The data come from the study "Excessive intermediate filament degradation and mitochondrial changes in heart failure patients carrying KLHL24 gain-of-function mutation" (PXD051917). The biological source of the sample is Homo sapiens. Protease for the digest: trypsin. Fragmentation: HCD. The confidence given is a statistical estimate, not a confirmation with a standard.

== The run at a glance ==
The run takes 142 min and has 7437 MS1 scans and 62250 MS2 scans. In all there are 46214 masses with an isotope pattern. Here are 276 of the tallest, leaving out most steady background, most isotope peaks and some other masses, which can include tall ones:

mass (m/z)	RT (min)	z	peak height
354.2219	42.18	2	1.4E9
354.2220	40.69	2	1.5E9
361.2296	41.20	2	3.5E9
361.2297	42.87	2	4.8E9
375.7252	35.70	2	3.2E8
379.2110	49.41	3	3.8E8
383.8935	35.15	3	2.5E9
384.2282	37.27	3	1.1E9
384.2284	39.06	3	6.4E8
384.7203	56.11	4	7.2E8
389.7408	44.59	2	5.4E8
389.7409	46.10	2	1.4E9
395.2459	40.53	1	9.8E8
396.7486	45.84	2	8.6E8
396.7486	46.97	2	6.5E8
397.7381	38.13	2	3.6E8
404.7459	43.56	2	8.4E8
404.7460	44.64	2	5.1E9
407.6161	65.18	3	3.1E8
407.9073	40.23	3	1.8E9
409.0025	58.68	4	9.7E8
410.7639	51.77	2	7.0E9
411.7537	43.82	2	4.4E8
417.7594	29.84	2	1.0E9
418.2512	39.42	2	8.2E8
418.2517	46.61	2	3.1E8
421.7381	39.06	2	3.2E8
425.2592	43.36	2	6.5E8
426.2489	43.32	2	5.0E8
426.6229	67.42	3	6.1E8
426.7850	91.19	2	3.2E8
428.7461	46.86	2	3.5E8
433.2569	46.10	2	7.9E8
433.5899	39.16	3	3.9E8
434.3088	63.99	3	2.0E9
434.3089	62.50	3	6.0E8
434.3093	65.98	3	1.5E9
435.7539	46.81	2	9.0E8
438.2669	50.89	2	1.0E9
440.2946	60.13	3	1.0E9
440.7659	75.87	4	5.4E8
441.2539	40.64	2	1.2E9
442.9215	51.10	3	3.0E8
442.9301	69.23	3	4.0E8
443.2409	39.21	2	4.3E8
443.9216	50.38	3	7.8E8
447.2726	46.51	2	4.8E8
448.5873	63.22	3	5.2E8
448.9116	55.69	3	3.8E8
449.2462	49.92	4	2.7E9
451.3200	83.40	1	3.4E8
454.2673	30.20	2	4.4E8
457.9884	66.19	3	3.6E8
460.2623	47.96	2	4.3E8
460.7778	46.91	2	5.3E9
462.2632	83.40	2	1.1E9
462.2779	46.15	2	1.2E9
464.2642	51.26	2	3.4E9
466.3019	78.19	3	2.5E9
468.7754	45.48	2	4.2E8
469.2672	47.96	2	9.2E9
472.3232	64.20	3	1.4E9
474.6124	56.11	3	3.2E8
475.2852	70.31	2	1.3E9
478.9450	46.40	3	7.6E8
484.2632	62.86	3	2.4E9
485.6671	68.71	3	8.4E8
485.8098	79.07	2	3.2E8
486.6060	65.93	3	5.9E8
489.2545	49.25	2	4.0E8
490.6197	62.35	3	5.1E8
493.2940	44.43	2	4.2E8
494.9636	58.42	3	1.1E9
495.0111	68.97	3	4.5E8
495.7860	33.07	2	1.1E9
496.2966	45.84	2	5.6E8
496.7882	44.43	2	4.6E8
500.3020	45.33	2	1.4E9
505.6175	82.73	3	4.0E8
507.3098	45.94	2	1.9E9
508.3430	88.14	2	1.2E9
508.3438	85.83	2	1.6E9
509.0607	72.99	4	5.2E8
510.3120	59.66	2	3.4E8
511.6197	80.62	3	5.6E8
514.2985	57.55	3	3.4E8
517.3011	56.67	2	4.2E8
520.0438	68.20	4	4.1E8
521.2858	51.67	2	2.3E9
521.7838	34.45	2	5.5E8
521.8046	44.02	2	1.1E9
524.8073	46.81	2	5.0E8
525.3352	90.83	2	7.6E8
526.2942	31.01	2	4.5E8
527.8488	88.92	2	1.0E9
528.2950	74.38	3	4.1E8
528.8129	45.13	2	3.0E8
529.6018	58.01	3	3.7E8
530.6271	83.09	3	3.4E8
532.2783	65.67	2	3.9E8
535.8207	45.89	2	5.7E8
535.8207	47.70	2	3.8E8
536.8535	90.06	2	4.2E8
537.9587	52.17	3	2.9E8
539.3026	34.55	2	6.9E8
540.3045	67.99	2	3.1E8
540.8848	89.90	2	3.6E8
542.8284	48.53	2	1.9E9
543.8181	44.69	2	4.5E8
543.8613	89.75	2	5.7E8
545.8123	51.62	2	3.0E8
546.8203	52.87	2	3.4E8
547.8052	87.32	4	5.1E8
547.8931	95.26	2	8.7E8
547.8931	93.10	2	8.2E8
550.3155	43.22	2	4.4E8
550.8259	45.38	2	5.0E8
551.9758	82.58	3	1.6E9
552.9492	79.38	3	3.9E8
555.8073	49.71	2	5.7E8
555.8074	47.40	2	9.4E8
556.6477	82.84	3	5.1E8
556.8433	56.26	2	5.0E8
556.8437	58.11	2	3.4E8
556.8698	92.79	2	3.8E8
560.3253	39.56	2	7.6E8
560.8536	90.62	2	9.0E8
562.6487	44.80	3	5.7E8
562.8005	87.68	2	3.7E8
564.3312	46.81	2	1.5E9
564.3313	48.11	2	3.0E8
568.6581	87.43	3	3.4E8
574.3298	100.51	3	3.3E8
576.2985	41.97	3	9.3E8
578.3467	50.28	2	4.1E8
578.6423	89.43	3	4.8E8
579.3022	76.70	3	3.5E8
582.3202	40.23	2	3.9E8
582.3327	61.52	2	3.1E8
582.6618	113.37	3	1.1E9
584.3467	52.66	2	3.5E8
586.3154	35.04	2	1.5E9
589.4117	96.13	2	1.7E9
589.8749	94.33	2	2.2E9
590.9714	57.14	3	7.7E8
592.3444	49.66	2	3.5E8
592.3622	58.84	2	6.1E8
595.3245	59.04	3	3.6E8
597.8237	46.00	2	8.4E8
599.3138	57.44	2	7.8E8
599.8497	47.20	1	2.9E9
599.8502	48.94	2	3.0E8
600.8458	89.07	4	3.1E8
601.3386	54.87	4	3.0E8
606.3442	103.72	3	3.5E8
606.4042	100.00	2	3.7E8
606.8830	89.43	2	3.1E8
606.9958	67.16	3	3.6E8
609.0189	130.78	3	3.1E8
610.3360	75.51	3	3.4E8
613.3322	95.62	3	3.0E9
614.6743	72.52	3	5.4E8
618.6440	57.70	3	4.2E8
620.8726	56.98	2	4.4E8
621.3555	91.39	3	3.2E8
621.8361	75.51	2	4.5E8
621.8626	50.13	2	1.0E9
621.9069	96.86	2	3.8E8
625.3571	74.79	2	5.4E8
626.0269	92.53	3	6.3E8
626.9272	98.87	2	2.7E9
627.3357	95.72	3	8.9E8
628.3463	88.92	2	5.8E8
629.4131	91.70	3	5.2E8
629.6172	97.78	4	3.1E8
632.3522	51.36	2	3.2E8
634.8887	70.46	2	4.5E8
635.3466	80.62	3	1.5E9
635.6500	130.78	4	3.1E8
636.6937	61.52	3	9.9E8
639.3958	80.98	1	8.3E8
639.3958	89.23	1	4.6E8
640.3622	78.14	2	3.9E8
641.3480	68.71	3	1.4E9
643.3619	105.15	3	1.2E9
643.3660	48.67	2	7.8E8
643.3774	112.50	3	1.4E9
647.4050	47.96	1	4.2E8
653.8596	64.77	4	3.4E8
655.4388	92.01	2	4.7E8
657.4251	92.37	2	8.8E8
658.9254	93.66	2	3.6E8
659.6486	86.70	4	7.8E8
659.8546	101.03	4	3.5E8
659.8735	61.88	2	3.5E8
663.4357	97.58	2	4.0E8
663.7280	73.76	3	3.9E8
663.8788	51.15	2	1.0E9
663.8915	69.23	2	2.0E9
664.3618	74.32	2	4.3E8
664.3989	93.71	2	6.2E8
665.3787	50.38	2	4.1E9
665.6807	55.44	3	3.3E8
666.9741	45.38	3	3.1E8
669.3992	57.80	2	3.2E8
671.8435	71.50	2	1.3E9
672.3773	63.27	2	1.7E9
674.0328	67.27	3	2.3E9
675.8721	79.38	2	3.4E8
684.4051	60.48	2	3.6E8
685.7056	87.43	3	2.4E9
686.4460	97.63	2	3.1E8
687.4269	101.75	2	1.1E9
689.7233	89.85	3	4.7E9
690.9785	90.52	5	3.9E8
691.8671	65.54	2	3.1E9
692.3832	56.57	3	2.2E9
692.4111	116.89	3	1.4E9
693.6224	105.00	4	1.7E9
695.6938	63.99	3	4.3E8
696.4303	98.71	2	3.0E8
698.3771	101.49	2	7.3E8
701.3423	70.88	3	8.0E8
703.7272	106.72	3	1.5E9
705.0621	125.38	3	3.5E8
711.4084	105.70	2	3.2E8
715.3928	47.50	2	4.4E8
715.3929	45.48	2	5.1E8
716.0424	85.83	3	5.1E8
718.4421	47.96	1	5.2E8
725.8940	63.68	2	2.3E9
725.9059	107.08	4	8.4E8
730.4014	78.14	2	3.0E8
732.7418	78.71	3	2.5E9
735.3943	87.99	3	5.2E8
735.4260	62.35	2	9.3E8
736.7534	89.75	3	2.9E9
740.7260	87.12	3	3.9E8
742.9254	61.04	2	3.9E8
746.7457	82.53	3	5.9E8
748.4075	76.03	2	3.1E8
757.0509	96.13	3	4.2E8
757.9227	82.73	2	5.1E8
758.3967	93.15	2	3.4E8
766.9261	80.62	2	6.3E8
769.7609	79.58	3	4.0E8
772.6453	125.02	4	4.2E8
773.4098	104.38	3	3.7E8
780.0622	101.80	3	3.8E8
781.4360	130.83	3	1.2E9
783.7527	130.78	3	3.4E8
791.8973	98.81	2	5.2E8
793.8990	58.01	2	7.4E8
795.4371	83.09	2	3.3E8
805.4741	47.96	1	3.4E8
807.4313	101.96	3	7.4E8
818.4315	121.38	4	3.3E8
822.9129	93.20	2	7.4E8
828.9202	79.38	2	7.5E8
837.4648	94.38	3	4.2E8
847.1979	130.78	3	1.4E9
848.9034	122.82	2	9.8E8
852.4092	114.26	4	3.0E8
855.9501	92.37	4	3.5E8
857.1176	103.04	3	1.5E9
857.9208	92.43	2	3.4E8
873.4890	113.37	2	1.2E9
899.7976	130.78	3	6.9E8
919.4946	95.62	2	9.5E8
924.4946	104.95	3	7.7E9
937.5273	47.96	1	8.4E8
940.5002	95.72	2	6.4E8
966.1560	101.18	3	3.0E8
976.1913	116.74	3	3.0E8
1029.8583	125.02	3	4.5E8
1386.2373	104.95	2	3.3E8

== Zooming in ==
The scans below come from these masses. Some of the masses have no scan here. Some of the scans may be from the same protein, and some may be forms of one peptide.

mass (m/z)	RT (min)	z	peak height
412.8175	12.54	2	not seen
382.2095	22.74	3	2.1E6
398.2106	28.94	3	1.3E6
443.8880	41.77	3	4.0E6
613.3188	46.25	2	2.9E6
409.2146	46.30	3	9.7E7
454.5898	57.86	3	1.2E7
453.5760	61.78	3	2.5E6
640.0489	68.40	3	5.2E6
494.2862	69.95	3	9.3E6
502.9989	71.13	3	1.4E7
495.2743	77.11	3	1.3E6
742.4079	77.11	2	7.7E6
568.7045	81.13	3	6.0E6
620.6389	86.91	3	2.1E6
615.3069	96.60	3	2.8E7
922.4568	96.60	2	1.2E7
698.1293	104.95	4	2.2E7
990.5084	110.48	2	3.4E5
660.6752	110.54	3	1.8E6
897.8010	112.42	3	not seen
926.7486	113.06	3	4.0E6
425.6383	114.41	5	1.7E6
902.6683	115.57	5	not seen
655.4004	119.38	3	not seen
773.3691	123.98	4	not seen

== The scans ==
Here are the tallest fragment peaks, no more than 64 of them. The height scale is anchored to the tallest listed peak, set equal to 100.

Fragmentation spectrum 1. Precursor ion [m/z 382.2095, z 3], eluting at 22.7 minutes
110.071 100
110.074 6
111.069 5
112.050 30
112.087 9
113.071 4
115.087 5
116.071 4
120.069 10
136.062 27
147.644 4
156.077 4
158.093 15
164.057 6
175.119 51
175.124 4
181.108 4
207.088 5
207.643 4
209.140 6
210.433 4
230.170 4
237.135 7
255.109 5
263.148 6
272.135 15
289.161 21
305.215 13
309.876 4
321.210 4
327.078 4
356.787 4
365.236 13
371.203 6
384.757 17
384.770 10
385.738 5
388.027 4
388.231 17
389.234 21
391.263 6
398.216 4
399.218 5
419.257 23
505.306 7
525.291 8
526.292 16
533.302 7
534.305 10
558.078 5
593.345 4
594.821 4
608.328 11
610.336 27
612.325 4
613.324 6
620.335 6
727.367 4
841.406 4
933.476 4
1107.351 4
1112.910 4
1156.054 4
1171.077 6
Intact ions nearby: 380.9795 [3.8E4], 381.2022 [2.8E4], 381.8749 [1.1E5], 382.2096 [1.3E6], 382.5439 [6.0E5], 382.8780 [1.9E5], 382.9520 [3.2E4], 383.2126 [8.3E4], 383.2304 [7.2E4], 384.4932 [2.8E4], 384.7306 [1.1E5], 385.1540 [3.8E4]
Top candidate: [TMTpro]-NNSHVNR - 0.99
Protein: THUMP domain-containing protein 1 (THUMPD1, Q9NXG2)
Labelled peaks: 110.071 = Imm-H, 112.087 = Imm-R-NH3, 158.093 = y1-NH3, 175.119 = y1, 209.140 = internal HV-CO, 237.135 = internal HV, 263.148 = y4 2+, 272.135 = y2-NH3, 289.161 = y2, 305.215 = intact tag, 371.203 = y3-NH3, 388.231 = y3, 391.263 = a1, 419.257 = b1, 505.306 = a2, 525.291 = y4, 533.302 = b2, 612.325 = y5, 620.335 = b3

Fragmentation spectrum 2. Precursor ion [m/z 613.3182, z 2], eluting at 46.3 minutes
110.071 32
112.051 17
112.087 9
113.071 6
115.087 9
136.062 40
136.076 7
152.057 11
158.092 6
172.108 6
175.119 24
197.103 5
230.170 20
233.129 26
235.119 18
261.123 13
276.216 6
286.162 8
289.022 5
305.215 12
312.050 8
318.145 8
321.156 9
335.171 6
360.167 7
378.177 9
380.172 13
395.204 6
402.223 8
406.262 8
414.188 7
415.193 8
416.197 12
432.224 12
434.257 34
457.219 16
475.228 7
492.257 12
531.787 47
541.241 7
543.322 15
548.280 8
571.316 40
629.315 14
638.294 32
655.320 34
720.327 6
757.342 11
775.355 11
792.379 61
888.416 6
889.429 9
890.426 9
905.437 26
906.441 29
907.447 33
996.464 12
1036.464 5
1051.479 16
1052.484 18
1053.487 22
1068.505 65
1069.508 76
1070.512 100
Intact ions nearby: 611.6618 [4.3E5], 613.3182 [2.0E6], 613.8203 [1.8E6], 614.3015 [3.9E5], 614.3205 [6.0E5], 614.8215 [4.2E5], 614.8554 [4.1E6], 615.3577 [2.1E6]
Top candidate: [TMTpro]-EHPYGRY - 0.70
Protein: KH domain-containing, RNA-binding, signal transduction-associated protein 1 (KHDRBS1, Q07666) (or a close relative), if the peptide is right
Labelled peaks: 110.071 = Imm-H, 112.087 = Imm-R-NH3, 136.076 = Imm-Y, 305.215 = intact tag, 318.145 = internal PYG, 321.156 = y2-NH3, 378.177 = y3-NH3, 395.204 = y3, 406.262 = a1, 434.257 = b1, 541.241 = y4-NH3, 543.322 = a2, 571.316 = b2, 638.294 = y5-NH3, 655.320 = y5, 775.355 = y6-NH3, 792.379 = y6

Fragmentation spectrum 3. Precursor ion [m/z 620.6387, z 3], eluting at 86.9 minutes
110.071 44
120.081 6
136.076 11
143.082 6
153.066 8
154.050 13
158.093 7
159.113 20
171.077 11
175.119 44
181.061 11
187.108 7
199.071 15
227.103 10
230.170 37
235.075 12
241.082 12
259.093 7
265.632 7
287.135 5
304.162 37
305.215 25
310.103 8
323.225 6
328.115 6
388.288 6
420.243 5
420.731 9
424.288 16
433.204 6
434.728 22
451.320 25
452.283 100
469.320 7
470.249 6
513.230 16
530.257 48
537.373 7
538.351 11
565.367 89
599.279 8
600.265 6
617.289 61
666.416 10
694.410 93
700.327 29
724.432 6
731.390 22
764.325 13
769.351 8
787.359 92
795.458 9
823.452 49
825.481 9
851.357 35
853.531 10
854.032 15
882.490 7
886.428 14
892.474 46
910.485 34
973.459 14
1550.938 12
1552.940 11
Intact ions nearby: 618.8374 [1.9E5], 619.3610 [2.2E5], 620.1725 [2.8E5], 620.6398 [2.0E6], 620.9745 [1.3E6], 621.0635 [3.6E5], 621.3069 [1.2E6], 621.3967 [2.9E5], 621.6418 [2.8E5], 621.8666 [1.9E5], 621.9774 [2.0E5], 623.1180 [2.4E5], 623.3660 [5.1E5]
Top candidate: [TMTpro]-FLEESVSM[Oxidation]SPEER - 0.99
Protein: Ubiquitin carboxyl-terminal hydrolase isozyme L3 (UCHL3, P15374)
Labelled peaks: 120.081 = Imm-F, 158.093 = y1-NH3, 159.113 = internal SV-CO, 175.119 = y1, 187.108 = internal SV, 227.103 = internal PE, 235.075 = internal SM[Oxidation], 241.082 = internal EE-H2O, 259.093 = internal EE, 265.632 = y4 2+, 287.135 = y2-NH3, 304.162 = y2, 305.215 = intact tag, 424.288 = a1, 433.204 = y3, 452.283 = b1, 513.230 = y4-NH3, 530.257 = y4, 537.373 = a2, 565.367 = b2, 599.279 = y5-H2O, 600.265 = y5-NH3, 617.289 = y5, 666.416 = a3, 694.410 = b3, 700.327 = y6-CH4SO, 764.325 = y6, 787.359 = y7-CH4SO, 795.458 = a4, 823.452 = b4, 851.357 = y7, 882.490 = a5, 886.428 = y8-CH4SO, 892.474 = b5-H2O, 910.485 = b5, 973.459 = y9-CH4SO

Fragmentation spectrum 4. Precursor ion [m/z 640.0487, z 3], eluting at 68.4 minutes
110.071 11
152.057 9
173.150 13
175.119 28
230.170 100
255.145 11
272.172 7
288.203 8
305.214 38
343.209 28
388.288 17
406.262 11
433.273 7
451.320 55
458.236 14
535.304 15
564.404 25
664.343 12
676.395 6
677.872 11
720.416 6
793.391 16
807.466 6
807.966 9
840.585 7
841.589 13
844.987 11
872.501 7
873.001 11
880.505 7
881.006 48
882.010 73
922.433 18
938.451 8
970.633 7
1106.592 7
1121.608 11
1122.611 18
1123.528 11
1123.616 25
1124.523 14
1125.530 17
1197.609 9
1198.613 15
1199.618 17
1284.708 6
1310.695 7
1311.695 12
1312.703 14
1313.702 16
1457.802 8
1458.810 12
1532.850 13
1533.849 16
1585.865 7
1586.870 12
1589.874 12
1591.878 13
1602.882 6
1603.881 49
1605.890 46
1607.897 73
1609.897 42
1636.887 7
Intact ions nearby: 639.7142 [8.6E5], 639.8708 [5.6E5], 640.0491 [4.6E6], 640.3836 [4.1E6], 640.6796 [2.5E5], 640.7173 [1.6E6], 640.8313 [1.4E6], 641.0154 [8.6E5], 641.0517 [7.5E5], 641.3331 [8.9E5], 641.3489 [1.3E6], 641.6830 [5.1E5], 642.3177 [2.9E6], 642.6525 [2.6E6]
Top candidate: [TMTpro]-TEEEEK[TMTpro]IK[TMTpro] - 0.90
Protein: Ubiquitin carboxyl-terminal hydrolase isozyme L3 (UCHL3, P15374)
Labelled peaks: 305.214 = intact tag, 406.262 = b1, 451.320 = y1, 535.304 = b2, 564.404 = y2, 664.343 = b3, 677.872 = b6 2+, 793.391 = b4, 922.433 = b5

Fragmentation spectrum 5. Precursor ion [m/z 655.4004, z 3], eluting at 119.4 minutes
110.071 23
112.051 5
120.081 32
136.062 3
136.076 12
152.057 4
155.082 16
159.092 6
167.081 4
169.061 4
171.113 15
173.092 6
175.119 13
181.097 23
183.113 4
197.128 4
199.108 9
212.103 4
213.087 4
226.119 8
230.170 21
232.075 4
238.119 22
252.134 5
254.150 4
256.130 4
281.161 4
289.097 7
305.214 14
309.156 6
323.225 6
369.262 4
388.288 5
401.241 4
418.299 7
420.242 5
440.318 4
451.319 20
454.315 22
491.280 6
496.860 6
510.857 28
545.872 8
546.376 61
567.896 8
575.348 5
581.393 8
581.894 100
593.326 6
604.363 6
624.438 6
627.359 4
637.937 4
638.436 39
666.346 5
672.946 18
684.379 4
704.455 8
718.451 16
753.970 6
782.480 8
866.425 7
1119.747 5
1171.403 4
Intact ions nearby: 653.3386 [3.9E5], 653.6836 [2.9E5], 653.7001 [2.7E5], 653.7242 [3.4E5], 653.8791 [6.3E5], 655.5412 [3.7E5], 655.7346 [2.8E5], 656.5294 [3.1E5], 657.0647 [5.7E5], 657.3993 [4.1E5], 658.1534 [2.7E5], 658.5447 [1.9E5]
Top candidate: [TMTpro]-K[TMTpro]GLIAAIC[Carbamidomethyl]AGPTAL - 0.99
Protein: Parkinson disease protein 7 (PARK7, Q99497)
Labelled peaks: 226.119 = internal AGP, 238.119 = internal GPT-H2O, 256.130 = internal GPT, 289.097 = internal C[Carbamidomethyl]AG, 305.214 = intact tag, 369.262 = b1 2+, 401.241 = y4, 454.315 = b3 2+, 510.857 = b4 2+, 546.376 = b5 2+, 581.894 = b6 2+, 638.436 = b7 2+, 718.451 = b8 2+, 753.970 = b9 2+, 782.480 = b10 2+

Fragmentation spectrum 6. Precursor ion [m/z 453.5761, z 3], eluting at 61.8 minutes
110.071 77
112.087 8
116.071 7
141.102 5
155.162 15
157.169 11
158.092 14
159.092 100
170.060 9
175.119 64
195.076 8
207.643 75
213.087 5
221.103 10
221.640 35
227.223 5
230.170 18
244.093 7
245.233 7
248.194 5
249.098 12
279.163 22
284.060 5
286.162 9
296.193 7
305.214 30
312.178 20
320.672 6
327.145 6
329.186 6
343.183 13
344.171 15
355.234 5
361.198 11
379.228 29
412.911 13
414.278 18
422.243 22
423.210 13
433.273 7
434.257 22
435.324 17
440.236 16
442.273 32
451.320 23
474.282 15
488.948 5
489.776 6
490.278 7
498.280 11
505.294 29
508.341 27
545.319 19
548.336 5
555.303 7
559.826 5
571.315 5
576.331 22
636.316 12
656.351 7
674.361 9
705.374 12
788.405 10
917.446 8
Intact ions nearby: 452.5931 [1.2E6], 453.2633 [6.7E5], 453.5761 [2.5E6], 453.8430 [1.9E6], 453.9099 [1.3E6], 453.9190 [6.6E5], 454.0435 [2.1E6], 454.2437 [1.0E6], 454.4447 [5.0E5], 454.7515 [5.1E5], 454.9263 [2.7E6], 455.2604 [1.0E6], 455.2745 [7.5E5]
Top candidate: [TMTpro]-HENEALWR - 0.99
Protein: Heat shock factor protein 1 (HSF1, Q00613)
Labelled peaks: 110.071 = Imm-H, 112.087 = Imm-R-NH3, 158.092 = y1-NH3, 159.092 = Imm-W, 175.119 = y1, 221.640 = b1 2+, 244.093 = internal EN, 286.162 = b2 2+, 305.214 = intact tag, 343.183 = b3 2+, 344.171 = y2-NH3, 361.198 = y2, 414.278 = a1, 442.273 = b1, 474.282 = y3, 545.319 = y4, 571.315 = b2, 656.351 = y5-H2O, 674.361 = y5, 788.405 = y6, 917.446 = y7

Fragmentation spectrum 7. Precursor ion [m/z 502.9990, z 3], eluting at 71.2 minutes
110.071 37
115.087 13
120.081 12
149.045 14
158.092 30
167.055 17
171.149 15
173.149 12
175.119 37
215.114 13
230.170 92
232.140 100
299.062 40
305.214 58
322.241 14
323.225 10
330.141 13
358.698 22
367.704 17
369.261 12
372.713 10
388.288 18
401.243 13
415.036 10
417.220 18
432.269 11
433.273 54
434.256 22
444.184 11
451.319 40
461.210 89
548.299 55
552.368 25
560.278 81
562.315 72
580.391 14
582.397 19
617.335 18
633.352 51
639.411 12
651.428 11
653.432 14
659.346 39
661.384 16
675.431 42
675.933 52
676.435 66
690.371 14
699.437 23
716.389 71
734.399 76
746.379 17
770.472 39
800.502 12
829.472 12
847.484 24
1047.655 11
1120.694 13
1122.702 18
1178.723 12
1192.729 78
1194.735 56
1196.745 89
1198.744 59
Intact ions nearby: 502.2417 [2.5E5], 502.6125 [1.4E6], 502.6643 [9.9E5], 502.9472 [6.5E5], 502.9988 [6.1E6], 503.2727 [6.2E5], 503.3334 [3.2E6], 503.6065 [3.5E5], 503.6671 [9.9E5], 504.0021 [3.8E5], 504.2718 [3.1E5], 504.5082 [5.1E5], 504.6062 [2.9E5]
Top candidate: no reliable match
Part of the spectrum fits: [TMTpro]-QEATLVVGGDGR (3+, m/z 502.61): 175.119 = y1, 232.140 = y2, 461.210 = y5, 560.278 = y6, 562.315 = b2, 633.352 = b3, 659.346 = y7, 734.399 = b4, 847.484 = b5

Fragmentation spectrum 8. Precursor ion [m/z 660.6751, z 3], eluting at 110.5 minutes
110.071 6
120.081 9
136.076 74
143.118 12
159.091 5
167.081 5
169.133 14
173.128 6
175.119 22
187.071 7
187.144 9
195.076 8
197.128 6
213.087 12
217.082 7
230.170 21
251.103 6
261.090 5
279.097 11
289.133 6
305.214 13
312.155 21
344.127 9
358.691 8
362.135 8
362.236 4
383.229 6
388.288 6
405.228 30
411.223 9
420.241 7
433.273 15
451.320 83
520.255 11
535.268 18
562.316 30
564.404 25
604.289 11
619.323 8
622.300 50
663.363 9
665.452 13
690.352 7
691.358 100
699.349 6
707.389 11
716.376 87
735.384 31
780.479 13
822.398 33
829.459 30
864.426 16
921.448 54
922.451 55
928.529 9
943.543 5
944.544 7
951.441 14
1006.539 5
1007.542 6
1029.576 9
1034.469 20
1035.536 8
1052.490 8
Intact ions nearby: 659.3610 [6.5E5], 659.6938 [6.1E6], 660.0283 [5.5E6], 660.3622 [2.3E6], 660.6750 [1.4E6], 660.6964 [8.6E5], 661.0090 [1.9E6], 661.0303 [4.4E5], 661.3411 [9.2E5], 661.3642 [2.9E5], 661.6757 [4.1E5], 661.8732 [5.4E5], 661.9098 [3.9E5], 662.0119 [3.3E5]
Top candidate: [TMTpro]-GAEEMETVIPVDVMR - 0.99
Protein: Parkinson disease protein 7 (PARK7, Q99497)
Labelled peaks: 175.119 = y1, 289.133 = y2-NH3, 305.214 = intact tag, 312.155 = internal PVD, 344.127 = internal MET-H2O, 358.691 = y6 2+, 362.135 = internal MET, 362.236 = b1, 405.228 = y3, 411.223 = internal PVDV, 433.273 = b2, 520.255 = y4, 562.316 = b3, 619.323 = y5, 663.363 = a4, 691.358 = b4, 699.349 = y6-NH3, 716.376 = y6, 822.398 = b5, 829.459 = y7, 928.529 = y8, 951.441 = b6, 1029.576 = y9, 1034.469 = b7-H2O, 1052.490 = b7
Likely interfering peptide: [TMTpro]-DDSIEGIYDTLK[TMTpro] (3+, m/z 659.69): 451.320 = y1, 535.268 = b2, 564.404 = y2, 622.300 = b3, 665.452 = y3, 735.384 = b4, 780.479 = y4, 864.426 = b5, 921.448 = b6, 943.543 = y5

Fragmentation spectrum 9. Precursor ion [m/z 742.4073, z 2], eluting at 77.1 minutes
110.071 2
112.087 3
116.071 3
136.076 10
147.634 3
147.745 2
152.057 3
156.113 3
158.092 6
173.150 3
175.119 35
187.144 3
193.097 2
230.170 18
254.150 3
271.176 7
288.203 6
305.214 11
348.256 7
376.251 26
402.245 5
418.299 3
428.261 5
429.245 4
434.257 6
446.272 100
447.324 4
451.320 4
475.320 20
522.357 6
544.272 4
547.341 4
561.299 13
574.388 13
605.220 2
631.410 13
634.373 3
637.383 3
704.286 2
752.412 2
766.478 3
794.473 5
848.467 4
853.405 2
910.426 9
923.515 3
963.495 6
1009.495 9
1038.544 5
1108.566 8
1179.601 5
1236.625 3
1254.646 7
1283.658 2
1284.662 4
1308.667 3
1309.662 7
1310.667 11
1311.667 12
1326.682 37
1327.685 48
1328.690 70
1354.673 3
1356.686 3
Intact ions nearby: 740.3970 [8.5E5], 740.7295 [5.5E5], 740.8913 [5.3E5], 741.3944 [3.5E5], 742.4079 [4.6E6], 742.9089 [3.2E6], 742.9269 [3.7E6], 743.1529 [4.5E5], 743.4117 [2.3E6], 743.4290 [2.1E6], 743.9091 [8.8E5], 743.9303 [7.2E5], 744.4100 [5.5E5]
Top candidate: [TMTpro]-AVVGYEDGTIR - 0.99
Protein: Angio-associated migratory cell protein (AAMP, Q13685)
Labelled peaks: 112.087 = Imm-R-NH3, 136.076 = Imm-Y, 158.092 = y1-NH3, 175.119 = y1, 271.176 = y2-NH3, 288.203 = y2, 305.214 = intact tag, 348.256 = a1, 376.251 = b1, 428.261 = y4-H2O, 429.245 = y4-NH3, 446.272 = y4, 447.324 = a2, 475.320 = b2, 544.272 = y5-NH3, 561.299 = y5, 574.388 = b3, 631.410 = b4, 766.478 = a5, 794.473 = b5, 853.405 = y7, 910.426 = y8, 923.515 = b6, 1009.495 = y9, 1038.544 = b7, 1108.566 = y10
Likely interfering peptide: [TMTpro]-ELSVDDAK[TMTpro] (2+, m/z 742.93): 451.320 = y1, 522.357 = y2, 547.341 = b2, 634.373 = b3, 637.383 = y3, 752.412 = y4, 848.467 = b5, 963.495 = b6

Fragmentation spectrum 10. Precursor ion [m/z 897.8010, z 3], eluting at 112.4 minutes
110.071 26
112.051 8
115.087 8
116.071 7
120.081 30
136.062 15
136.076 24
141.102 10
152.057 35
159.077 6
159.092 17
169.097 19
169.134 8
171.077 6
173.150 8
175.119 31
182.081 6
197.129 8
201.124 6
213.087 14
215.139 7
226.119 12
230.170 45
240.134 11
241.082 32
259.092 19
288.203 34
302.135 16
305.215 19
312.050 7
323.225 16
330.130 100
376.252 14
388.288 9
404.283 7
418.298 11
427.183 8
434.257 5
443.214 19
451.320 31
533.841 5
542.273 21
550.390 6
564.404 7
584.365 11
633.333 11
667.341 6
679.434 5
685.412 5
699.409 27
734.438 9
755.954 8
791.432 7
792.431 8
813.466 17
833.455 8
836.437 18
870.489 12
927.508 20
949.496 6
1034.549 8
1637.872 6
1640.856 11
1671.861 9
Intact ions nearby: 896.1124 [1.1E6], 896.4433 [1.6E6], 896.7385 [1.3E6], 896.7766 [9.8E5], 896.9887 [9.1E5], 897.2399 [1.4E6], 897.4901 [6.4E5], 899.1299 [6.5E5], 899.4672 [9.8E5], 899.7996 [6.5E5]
Top candidate: [Acetyl]-TDALLPAAPQPLEK[TMTpro]ENDGYFR - 0.90
Protein: Rhophilin-2 (RHPN2, Q8IUC4)
Labelled peaks: 116.071 = a1, 120.081 = Imm-F, 136.076 = Imm-Y, 175.119 = y1, 240.134 = internal PAA, 241.082 = b2-H2O, 259.092 = b2, 302.135 = a3, 305.215 = intact tag, 330.130 = b3, 443.214 = b4, 542.273 = y4, 836.437 = y11 2+, 1671.861 = y11

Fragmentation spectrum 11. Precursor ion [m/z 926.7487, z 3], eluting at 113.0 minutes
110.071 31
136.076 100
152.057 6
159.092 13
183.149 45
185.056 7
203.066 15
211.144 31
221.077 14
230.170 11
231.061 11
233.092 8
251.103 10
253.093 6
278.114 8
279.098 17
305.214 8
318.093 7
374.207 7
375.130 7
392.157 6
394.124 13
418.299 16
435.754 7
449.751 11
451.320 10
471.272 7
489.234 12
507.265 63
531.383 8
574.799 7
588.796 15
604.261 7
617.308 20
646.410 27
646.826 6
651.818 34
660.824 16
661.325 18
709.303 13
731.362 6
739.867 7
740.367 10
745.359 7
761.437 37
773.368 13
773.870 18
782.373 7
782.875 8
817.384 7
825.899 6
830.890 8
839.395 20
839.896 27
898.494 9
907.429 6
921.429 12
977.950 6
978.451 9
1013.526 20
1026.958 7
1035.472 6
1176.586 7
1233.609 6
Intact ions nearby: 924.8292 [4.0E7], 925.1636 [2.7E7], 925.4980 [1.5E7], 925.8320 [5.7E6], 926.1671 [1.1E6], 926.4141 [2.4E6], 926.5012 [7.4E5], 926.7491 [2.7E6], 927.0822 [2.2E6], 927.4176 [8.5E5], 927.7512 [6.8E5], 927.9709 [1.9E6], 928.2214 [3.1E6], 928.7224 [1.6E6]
Top candidate: unassigned

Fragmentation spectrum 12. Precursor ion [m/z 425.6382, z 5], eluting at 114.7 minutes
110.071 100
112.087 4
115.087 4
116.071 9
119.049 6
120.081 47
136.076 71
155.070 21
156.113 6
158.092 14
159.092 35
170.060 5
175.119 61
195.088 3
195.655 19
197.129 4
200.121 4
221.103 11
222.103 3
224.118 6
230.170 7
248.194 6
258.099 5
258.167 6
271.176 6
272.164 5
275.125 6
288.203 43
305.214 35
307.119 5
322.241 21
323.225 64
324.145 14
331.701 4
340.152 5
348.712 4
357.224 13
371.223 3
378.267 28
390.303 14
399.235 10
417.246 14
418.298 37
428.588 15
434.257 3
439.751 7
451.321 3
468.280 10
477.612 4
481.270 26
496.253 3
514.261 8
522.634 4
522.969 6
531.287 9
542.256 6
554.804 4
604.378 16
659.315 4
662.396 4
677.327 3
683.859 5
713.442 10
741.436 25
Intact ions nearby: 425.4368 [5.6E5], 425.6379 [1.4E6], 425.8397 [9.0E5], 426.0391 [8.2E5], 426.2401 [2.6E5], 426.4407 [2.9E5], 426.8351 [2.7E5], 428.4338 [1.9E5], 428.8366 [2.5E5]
Top candidate: no reliable match

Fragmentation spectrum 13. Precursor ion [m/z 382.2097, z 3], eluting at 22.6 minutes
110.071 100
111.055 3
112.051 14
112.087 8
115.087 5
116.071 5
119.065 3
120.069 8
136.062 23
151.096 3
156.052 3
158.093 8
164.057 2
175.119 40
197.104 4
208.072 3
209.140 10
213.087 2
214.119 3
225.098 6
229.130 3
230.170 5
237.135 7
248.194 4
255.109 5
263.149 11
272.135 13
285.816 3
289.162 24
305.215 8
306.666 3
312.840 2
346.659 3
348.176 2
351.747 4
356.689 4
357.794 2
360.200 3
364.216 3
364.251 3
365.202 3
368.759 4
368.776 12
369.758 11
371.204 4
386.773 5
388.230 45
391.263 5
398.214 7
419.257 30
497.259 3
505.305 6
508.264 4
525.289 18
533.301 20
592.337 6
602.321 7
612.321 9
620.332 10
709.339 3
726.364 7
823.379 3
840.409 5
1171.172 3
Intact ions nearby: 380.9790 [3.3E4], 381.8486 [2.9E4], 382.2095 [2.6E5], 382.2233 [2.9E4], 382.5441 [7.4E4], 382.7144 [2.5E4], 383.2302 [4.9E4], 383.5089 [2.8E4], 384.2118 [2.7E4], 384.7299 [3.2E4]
Same precursor as scan 1 and at about the same time. The peaks in common include scan 1's b2, b3, y1, y2, y3, y4, y4 2+ and y5.
Top candidate: [TMTpro]-NNSHVNR - 0.99
Protein: THUMP domain-containing protein 1 (THUMPD1, Q9NXG2)
Labelled peaks: 110.071 = Imm-H, 112.087 = Imm-R-NH3, 158.093 = y1-NH3, 175.119 = y1, 197.104 = internal SH-CO, 209.140 = internal HV-CO, 214.119 = internal VN, 225.098 = internal SH, 237.135 = internal HV, 263.149 = y4 2+, 272.135 = y2-NH3, 289.162 = y2, 305.215 = intact tag, 306.666 = y5 2+, 371.204 = y3-NH3, 388.230 = y3, 391.263 = a1, 419.257 = b1, 505.305 = a2, 508.264 = y4-NH3, 525.289 = y4, 533.301 = b2, 592.337 = a3, 602.321 = b3-H2O, 612.321 = y5, 620.332 = b3, 709.339 = y6-NH3, 726.364 = y6

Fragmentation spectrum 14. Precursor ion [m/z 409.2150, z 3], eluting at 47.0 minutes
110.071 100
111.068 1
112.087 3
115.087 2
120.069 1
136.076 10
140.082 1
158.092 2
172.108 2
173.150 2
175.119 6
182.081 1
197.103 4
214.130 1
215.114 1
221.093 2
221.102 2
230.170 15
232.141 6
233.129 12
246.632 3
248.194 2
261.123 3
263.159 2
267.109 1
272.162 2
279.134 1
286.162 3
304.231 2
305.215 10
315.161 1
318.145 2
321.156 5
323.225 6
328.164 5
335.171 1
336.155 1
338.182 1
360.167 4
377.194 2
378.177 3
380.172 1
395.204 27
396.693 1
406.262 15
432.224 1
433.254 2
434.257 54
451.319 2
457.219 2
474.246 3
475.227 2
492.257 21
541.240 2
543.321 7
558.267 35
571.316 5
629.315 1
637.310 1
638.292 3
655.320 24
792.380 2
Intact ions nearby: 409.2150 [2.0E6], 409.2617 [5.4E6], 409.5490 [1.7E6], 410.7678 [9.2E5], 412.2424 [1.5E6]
Top candidate: [TMTpro]-EHPYGRY - 0.99
Protein: KH domain-containing, RNA-binding, signal transduction-associated protein 1 (KHDRBS1, Q07666) (or a close relative)
Labelled peaks: 110.071 = Imm-H, 112.087 = Imm-R-NH3, 136.076 = Imm-Y, 182.081 = y1, 214.130 = internal GR, 221.093 = internal YG, 233.129 = internal PY-CO, 261.123 = internal PY, 286.162 = b2 2+, 305.215 = intact tag, 318.145 = internal PYG, 321.156 = y2-NH3, 328.164 = y5 2+, 338.182 = y2, 377.194 = y3-H2O, 378.177 = y3-NH3, 395.204 = y3, 396.693 = y6 2+, 406.262 = a1, 434.257 = b1, 474.246 = internal PYGR, 541.240 = y4-NH3, 543.321 = a2, 558.267 = y4, 571.316 = b2, 638.292 = y5-NH3, 655.320 = y5, 792.380 = y6

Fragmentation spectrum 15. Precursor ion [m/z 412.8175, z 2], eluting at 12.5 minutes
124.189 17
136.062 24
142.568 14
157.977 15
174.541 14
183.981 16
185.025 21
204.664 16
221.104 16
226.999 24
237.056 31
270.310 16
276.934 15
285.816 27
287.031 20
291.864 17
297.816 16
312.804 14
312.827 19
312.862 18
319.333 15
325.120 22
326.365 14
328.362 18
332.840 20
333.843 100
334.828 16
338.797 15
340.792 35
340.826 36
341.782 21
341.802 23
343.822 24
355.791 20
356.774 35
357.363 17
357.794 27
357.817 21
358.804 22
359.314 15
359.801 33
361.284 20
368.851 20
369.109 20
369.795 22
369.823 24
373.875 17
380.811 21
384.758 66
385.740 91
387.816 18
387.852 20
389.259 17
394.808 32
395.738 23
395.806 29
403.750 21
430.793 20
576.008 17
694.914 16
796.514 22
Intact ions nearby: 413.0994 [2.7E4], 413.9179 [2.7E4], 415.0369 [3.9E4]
Top candidate: none found

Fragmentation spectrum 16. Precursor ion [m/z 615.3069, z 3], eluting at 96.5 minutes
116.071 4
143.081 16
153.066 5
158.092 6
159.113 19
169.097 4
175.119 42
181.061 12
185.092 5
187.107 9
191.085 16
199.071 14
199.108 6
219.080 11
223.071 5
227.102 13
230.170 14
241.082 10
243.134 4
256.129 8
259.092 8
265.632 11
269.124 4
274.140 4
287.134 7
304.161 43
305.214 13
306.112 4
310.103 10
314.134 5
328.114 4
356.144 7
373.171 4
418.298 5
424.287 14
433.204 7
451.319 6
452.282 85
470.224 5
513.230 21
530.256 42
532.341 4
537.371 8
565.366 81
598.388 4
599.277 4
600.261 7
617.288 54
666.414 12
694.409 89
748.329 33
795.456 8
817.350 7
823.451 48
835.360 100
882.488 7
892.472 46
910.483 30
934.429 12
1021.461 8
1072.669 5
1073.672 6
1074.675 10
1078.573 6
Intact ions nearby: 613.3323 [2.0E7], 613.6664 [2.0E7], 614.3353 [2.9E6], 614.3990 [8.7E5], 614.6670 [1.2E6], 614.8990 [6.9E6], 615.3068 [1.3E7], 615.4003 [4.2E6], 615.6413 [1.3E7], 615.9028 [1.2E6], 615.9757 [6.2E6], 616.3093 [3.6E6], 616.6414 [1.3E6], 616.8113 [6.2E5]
Compared with scan 3, the neutral mass is about 16.00 Da lighter. Recurring here: scan 3's b4, b5, y1, y2, y3, y4, y4 2+ and y5. Shifted by that mass: that scan's y6 to 748.329, y7 to 835.360.
Top candidate: [TMTpro]-FLEESVSMSPEER - 0.99
Protein: Ubiquitin carboxyl-terminal hydrolase isozyme L3 (UCHL3, P15374)
Labelled peaks: 158.092 = y1-NH3, 159.113 = internal SV-CO, 169.097 = internal SV-H2O, 175.119 = y1, 185.092 = internal SP, 187.107 = internal SV, 191.085 = internal SM-CO, 199.108 = internal PE-CO, 219.080 = internal SM, 227.102 = internal PE, 241.082 = internal EE-H2O, 243.134 = internal LE, 256.129 = internal SVS-H2O, 259.092 = internal EE, 265.632 = y4 2+, 274.140 = internal SVS, 287.134 = y2-NH3, 304.161 = y2, 305.214 = intact tag, 306.112 = internal SMS, 314.134 = internal SPE, 356.144 = internal PEE, 424.287 = a1, 433.204 = y3, 452.282 = b1, 513.230 = y4-NH3, 530.256 = y4, 537.371 = a2, 565.366 = b2, 599.277 = y5-H2O, 600.261 = y5-NH3, 617.288 = y5, 666.414 = a3, 694.409 = b3, 748.329 = y6, 795.456 = a4, 817.350 = y7-H2O, 823.451 = b4, 835.360 = y7, 882.488 = a5, 892.472 = b5-H2O, 910.483 = b5, 934.429 = y8, 1021.461 = y9, 1078.573 = b7-H2O

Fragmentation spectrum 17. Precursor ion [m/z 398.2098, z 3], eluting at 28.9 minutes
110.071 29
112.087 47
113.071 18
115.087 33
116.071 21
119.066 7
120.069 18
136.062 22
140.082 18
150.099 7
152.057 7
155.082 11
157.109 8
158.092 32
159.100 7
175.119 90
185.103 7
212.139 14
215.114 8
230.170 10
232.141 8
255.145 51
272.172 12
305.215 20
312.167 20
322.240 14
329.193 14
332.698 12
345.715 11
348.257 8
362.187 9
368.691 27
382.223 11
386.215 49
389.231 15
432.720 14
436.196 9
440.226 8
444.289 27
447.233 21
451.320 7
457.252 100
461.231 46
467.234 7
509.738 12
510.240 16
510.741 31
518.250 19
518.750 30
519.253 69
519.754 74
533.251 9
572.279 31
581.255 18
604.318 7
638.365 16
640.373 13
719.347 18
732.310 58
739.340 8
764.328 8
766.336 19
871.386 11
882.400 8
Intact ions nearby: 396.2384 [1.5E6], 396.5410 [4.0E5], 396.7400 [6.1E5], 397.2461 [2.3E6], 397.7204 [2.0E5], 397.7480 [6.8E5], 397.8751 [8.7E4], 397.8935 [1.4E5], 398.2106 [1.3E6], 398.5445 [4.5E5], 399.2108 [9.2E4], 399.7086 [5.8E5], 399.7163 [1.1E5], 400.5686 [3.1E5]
Top candidate: [TMTpro]-RC[Carbamidomethyl]DAGGPR - 0.99
Protein: THUMP domain-containing protein 1 (THUMPD1, Q9NXG2)
Labelled peaks: 112.087 = Imm-R-NH3, 155.082 = internal GP, 157.109 = y1-H2O, 158.092 = y1-NH3, 175.119 = y1, 255.145 = y2-NH3, 272.172 = y2, 305.215 = intact tag, 312.167 = y3-NH3, 329.193 = y3, 368.691 = b3 2+, 386.215 = y4, 432.720 = b5 2+, 440.226 = y5-NH3, 457.252 = y5, 461.231 = b6 2+, 572.279 = y6, 604.318 = b2-NH3, 719.347 = b3-NH3, 732.310 = y7

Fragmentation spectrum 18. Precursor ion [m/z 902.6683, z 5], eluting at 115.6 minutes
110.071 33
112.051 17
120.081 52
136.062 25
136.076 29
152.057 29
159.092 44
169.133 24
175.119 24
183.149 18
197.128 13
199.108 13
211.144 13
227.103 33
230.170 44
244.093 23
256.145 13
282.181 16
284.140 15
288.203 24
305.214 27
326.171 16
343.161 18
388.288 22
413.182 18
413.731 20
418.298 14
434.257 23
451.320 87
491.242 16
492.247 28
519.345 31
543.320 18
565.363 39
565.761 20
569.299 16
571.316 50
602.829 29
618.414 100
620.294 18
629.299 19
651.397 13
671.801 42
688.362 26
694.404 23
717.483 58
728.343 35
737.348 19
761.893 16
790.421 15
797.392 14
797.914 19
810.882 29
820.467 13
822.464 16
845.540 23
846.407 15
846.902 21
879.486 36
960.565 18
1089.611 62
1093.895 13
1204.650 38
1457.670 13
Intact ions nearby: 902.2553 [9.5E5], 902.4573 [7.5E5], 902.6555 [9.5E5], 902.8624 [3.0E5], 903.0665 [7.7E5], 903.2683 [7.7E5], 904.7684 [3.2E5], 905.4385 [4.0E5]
Top candidate: unknown

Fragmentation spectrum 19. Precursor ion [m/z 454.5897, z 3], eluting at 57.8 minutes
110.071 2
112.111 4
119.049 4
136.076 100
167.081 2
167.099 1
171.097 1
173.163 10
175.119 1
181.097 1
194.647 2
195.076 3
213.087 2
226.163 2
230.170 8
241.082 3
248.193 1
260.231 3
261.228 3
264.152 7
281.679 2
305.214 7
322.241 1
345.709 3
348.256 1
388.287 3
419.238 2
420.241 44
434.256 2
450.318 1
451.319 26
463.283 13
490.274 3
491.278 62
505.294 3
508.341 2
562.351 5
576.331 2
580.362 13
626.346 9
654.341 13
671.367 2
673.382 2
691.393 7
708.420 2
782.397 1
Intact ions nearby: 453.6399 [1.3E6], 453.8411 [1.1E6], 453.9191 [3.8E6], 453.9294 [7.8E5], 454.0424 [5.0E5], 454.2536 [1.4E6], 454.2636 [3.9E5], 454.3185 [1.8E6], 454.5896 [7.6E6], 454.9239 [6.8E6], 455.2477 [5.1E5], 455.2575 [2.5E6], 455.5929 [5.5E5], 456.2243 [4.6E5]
Top candidate: [TMTpro]-EGYAEGK[TMTpro] - 0.45
Protein: Peptidyl-prolyl cis-trans isomerase FKBP7 (FKBP7, Q9Y680), if the peptide is right
Labelled peaks: 136.076 = Imm-Y, 226.163 = y1 2+, 305.214 = intact tag, 345.709 = y4-H2O 2+, 434.256 = b1, 451.319 = y1, 463.283 = a2, 491.278 = b2, 508.341 = y2, 626.346 = a3, 654.341 = b3, 691.393 = y4-NH3, 708.420 = y4

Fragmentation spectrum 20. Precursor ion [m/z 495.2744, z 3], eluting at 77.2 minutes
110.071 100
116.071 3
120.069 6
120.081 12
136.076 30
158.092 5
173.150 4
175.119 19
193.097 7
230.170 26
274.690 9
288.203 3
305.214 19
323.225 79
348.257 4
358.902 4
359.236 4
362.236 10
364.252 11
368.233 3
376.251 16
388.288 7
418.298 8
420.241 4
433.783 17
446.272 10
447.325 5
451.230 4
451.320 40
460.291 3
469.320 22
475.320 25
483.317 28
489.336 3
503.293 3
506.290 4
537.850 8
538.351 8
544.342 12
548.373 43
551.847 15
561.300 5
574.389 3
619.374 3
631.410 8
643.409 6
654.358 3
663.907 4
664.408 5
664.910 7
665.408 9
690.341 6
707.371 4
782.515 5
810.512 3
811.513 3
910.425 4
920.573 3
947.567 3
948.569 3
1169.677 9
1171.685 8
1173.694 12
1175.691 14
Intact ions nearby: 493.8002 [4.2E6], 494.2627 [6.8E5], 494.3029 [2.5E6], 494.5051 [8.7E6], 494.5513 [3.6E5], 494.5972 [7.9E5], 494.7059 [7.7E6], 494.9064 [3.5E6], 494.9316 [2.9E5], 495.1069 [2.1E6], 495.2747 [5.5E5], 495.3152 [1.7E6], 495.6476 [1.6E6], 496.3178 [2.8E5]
The same neutral mass as scan 9, at another charge and at about the same time. Shared peaks include that scan's b2, b3, b4, y1, y2, y4, y5 and y8.
Top candidate: [TMTpro]-AVVGYEDGTIR - 0.99
Protein: Angio-associated migratory cell protein (AAMP, Q13685)
Labelled peaks: 136.076 = Imm-Y, 158.092 = y1-NH3, 175.119 = y1, 288.203 = y2, 305.214 = intact tag, 348.257 = a1, 376.251 = b1, 446.272 = y4, 447.325 = a2, 475.320 = b2, 561.300 = y5, 574.389 = b3, 631.410 = b4, 690.341 = y6, 910.425 = y8

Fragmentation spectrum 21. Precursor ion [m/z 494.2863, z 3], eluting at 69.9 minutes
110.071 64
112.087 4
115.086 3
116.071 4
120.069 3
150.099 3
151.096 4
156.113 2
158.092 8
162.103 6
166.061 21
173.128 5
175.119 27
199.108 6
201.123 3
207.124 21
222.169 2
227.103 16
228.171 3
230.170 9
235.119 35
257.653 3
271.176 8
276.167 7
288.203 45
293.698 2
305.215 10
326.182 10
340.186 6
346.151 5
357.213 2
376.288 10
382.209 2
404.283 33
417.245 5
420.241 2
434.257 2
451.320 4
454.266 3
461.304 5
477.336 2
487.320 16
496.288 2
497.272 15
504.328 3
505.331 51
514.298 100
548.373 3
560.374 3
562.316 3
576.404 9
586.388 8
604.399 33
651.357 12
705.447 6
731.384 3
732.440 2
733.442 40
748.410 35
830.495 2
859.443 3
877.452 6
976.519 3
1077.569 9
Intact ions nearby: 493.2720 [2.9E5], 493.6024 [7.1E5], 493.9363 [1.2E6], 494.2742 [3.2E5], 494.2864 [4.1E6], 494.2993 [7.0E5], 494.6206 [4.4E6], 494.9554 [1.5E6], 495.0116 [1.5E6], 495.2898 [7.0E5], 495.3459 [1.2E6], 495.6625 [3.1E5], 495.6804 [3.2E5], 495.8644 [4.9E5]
Top candidate: [TMTpro]-VTVEPHPELR - 0.99
Protein: Iron-sulfur cluster assembly factor IBA57, mitochondrial (IBA57, Q5T440)
Labelled peaks: 110.071 = Imm-H, 112.087 = Imm-R-NH3, 158.092 = y1-NH3, 173.128 = internal TV-CO, 175.119 = y1, 199.108 = internal EP-CO, 201.123 = internal TV, 207.124 = internal PH-CO, 227.103 = internal EP, 235.119 = internal PH, 257.653 = y4 2+, 271.176 = y2-NH3, 288.203 = y2, 305.215 = intact tag, 326.182 = y5 2+, 340.186 = internal PEL, 376.288 = a1, 404.283 = b1, 417.245 = y3, 477.336 = a2, 487.320 = b2-H2O, 496.288 = y4-H2O, 497.272 = y4-NH3, 505.331 = b2, 514.298 = y4, 576.404 = a3, 586.388 = b3-H2O, 604.399 = b3, 651.357 = y5, 705.447 = a4, 731.384 = y6-NH3, 733.442 = b4, 748.410 = y6, 830.495 = b5, 859.443 = y7-H2O, 877.452 = y7, 976.519 = y8, 1077.569 = y9

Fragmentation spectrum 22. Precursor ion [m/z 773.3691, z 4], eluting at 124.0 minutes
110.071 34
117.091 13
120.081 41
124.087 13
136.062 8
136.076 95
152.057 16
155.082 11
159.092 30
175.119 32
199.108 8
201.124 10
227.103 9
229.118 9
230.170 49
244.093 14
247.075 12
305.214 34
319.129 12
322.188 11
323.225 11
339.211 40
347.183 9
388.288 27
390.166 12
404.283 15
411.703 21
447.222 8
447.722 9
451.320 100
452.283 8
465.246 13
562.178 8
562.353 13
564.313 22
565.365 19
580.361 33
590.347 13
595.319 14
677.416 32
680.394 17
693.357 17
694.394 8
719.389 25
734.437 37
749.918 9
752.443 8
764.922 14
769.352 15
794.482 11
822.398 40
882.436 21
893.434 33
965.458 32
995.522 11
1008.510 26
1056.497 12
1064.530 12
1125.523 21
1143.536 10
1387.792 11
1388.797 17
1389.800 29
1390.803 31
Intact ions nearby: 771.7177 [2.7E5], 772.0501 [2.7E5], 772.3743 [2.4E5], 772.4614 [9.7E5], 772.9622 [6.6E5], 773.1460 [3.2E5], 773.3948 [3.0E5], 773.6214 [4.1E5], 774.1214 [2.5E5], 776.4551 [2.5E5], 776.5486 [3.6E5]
Top candidate: [TMTpro]-C[Carbamidomethyl]VEEAYSLLNEYGDDMYGPEK[TMTpro] - 0.99
Protein: THUMP domain-containing protein 1 (THUMPD1, Q9NXG2)
Labelled peaks: 136.076 = Imm-Y, 155.082 = internal GP, 199.108 = internal PE-CO, 201.124 = internal SL, 227.103 = internal PE, 229.118 = internal VE, 244.093 = internal NE, 247.075 = internal DM, 305.214 = intact tag, 339.211 = y3 2+, 451.320 = y1, 465.246 = b1, 562.353 = y2-H2O, 564.313 = b2, 580.361 = y2, 677.416 = y3, 693.357 = b3, 734.437 = y4, 822.398 = b4, 893.434 = b5, 965.458 = y14-H2O 2+, 1056.497 = b6, 1125.523 = b7-H2O, 1143.536 = b7

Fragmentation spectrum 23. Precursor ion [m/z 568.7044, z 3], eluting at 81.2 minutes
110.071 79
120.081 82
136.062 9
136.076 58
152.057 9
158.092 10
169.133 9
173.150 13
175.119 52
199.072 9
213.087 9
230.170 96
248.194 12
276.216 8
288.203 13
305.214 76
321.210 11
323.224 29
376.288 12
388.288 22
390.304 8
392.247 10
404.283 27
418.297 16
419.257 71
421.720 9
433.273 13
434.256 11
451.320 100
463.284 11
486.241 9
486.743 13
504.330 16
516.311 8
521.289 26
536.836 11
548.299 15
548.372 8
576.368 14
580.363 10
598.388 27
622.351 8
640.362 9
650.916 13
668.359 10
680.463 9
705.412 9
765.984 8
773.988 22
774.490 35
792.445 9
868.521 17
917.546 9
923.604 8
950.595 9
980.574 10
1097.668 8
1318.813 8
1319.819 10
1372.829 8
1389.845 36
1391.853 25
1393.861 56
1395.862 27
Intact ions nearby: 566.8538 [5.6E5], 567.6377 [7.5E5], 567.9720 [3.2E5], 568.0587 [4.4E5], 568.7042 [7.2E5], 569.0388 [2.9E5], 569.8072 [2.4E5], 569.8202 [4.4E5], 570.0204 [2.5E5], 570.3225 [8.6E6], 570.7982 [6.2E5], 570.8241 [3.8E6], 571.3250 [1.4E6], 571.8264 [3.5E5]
Top candidate: [TMTpro]-VK[TMTpro]GNVFK[TMTpro] - 0.99
Protein: Large ribosomal subunit protein eL19 (RPL19, P84098)
Labelled peaks: 120.081 = Imm-F, 305.214 = intact tag, 376.288 = a1, 404.283 = b1, 451.320 = y1, 504.330 = b4 2+, 598.388 = y2, 650.916 = y6 2+, 868.521 = y5

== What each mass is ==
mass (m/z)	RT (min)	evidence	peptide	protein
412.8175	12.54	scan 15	not assigned	-
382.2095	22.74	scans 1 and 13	[TMTpro]-NNSHVNR	THUMPD1
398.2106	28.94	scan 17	[TMTpro]-RC[Carbamidomethyl]DAGGPR	THUMPD1
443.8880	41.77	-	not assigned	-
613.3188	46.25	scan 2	[TMTpro]-EHPYGRY (uncertain)	KHDRBS1 (or a close relative), if the peptide is right
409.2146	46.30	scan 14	[TMTpro]-EHPYGRY	KHDRBS1 (or a close relative)
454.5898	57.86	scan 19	[TMTpro]-EGYAEGK[TMTpro] (only a guess)	FKBP7, if the peptide is right
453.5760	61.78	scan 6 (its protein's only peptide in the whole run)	[TMTpro]-HENEALWR	HSF1 (rests on one peptide)
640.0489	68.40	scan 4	[TMTpro]-TEEEEK[TMTpro]IK[TMTpro]	UCHL3
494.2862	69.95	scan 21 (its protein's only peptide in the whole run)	[TMTpro]-VTVEPHPELR	IBA57 (rests on one peptide)
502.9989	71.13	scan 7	not assigned	-
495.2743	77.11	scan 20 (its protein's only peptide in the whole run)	[TMTpro]-AVVGYEDGTIR	AAMP (rests on one peptide)
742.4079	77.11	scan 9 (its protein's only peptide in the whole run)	[TMTpro]-AVVGYEDGTIR	AAMP (rests on one peptide)
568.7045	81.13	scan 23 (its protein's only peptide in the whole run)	[TMTpro]-VK[TMTpro]GNVFK[TMTpro]	RPL19 (rests on one peptide)
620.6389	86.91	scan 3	[TMTpro]-FLEESVSM[Oxidation]SPEER	UCHL3
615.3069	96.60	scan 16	[TMTpro]-FLEESVSMSPEER	UCHL3
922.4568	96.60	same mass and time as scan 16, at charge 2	[TMTpro]-FLEESVSMSPEER	UCHL3
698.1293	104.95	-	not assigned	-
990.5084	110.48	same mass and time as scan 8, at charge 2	[TMTpro]-GAEEMETVIPVDVMR	PARK7
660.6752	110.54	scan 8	[TMTpro]-GAEEMETVIPVDVMR	PARK7
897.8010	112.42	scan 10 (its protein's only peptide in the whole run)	[Acetyl]-TDALLPAAPQPLEK[TMTpro]ENDGYFR	RHPN2 (rests on one peptide)
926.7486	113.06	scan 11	not assigned	-
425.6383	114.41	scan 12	not assigned	-
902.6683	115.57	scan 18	not assigned	-
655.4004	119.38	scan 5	[TMTpro]-K[TMTpro]GLIAAIC[Carbamidomethyl]AGPTAL	PARK7
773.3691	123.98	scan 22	[TMTpro]-C[Carbamidomethyl]VEEAYSLLNEYGDDMYGPEK[TMTpro]	THUMPD1

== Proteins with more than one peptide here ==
- Scans 1, 13, 17 and 22: 3 peptides of THUMP domain-containing protein 1 (THUMPD1, Q9NXG2). These scans cover residues 30-37, 57-77 and 204-210 of its 353 residues.
- Scans 3, 4 and 16: 2 peptides of Ubiquitin carboxyl-terminal hydrolase isozyme L3 (UCHL3, P15374). These scans cover residues 67-74 and 122-134 of its 230 residues.
- Scans 5 and 8: 2 peptides of Parkinson disease protein 7 (PARK7, Q99497). These scans cover residues 13-27 and 99-112 of its 189 residues.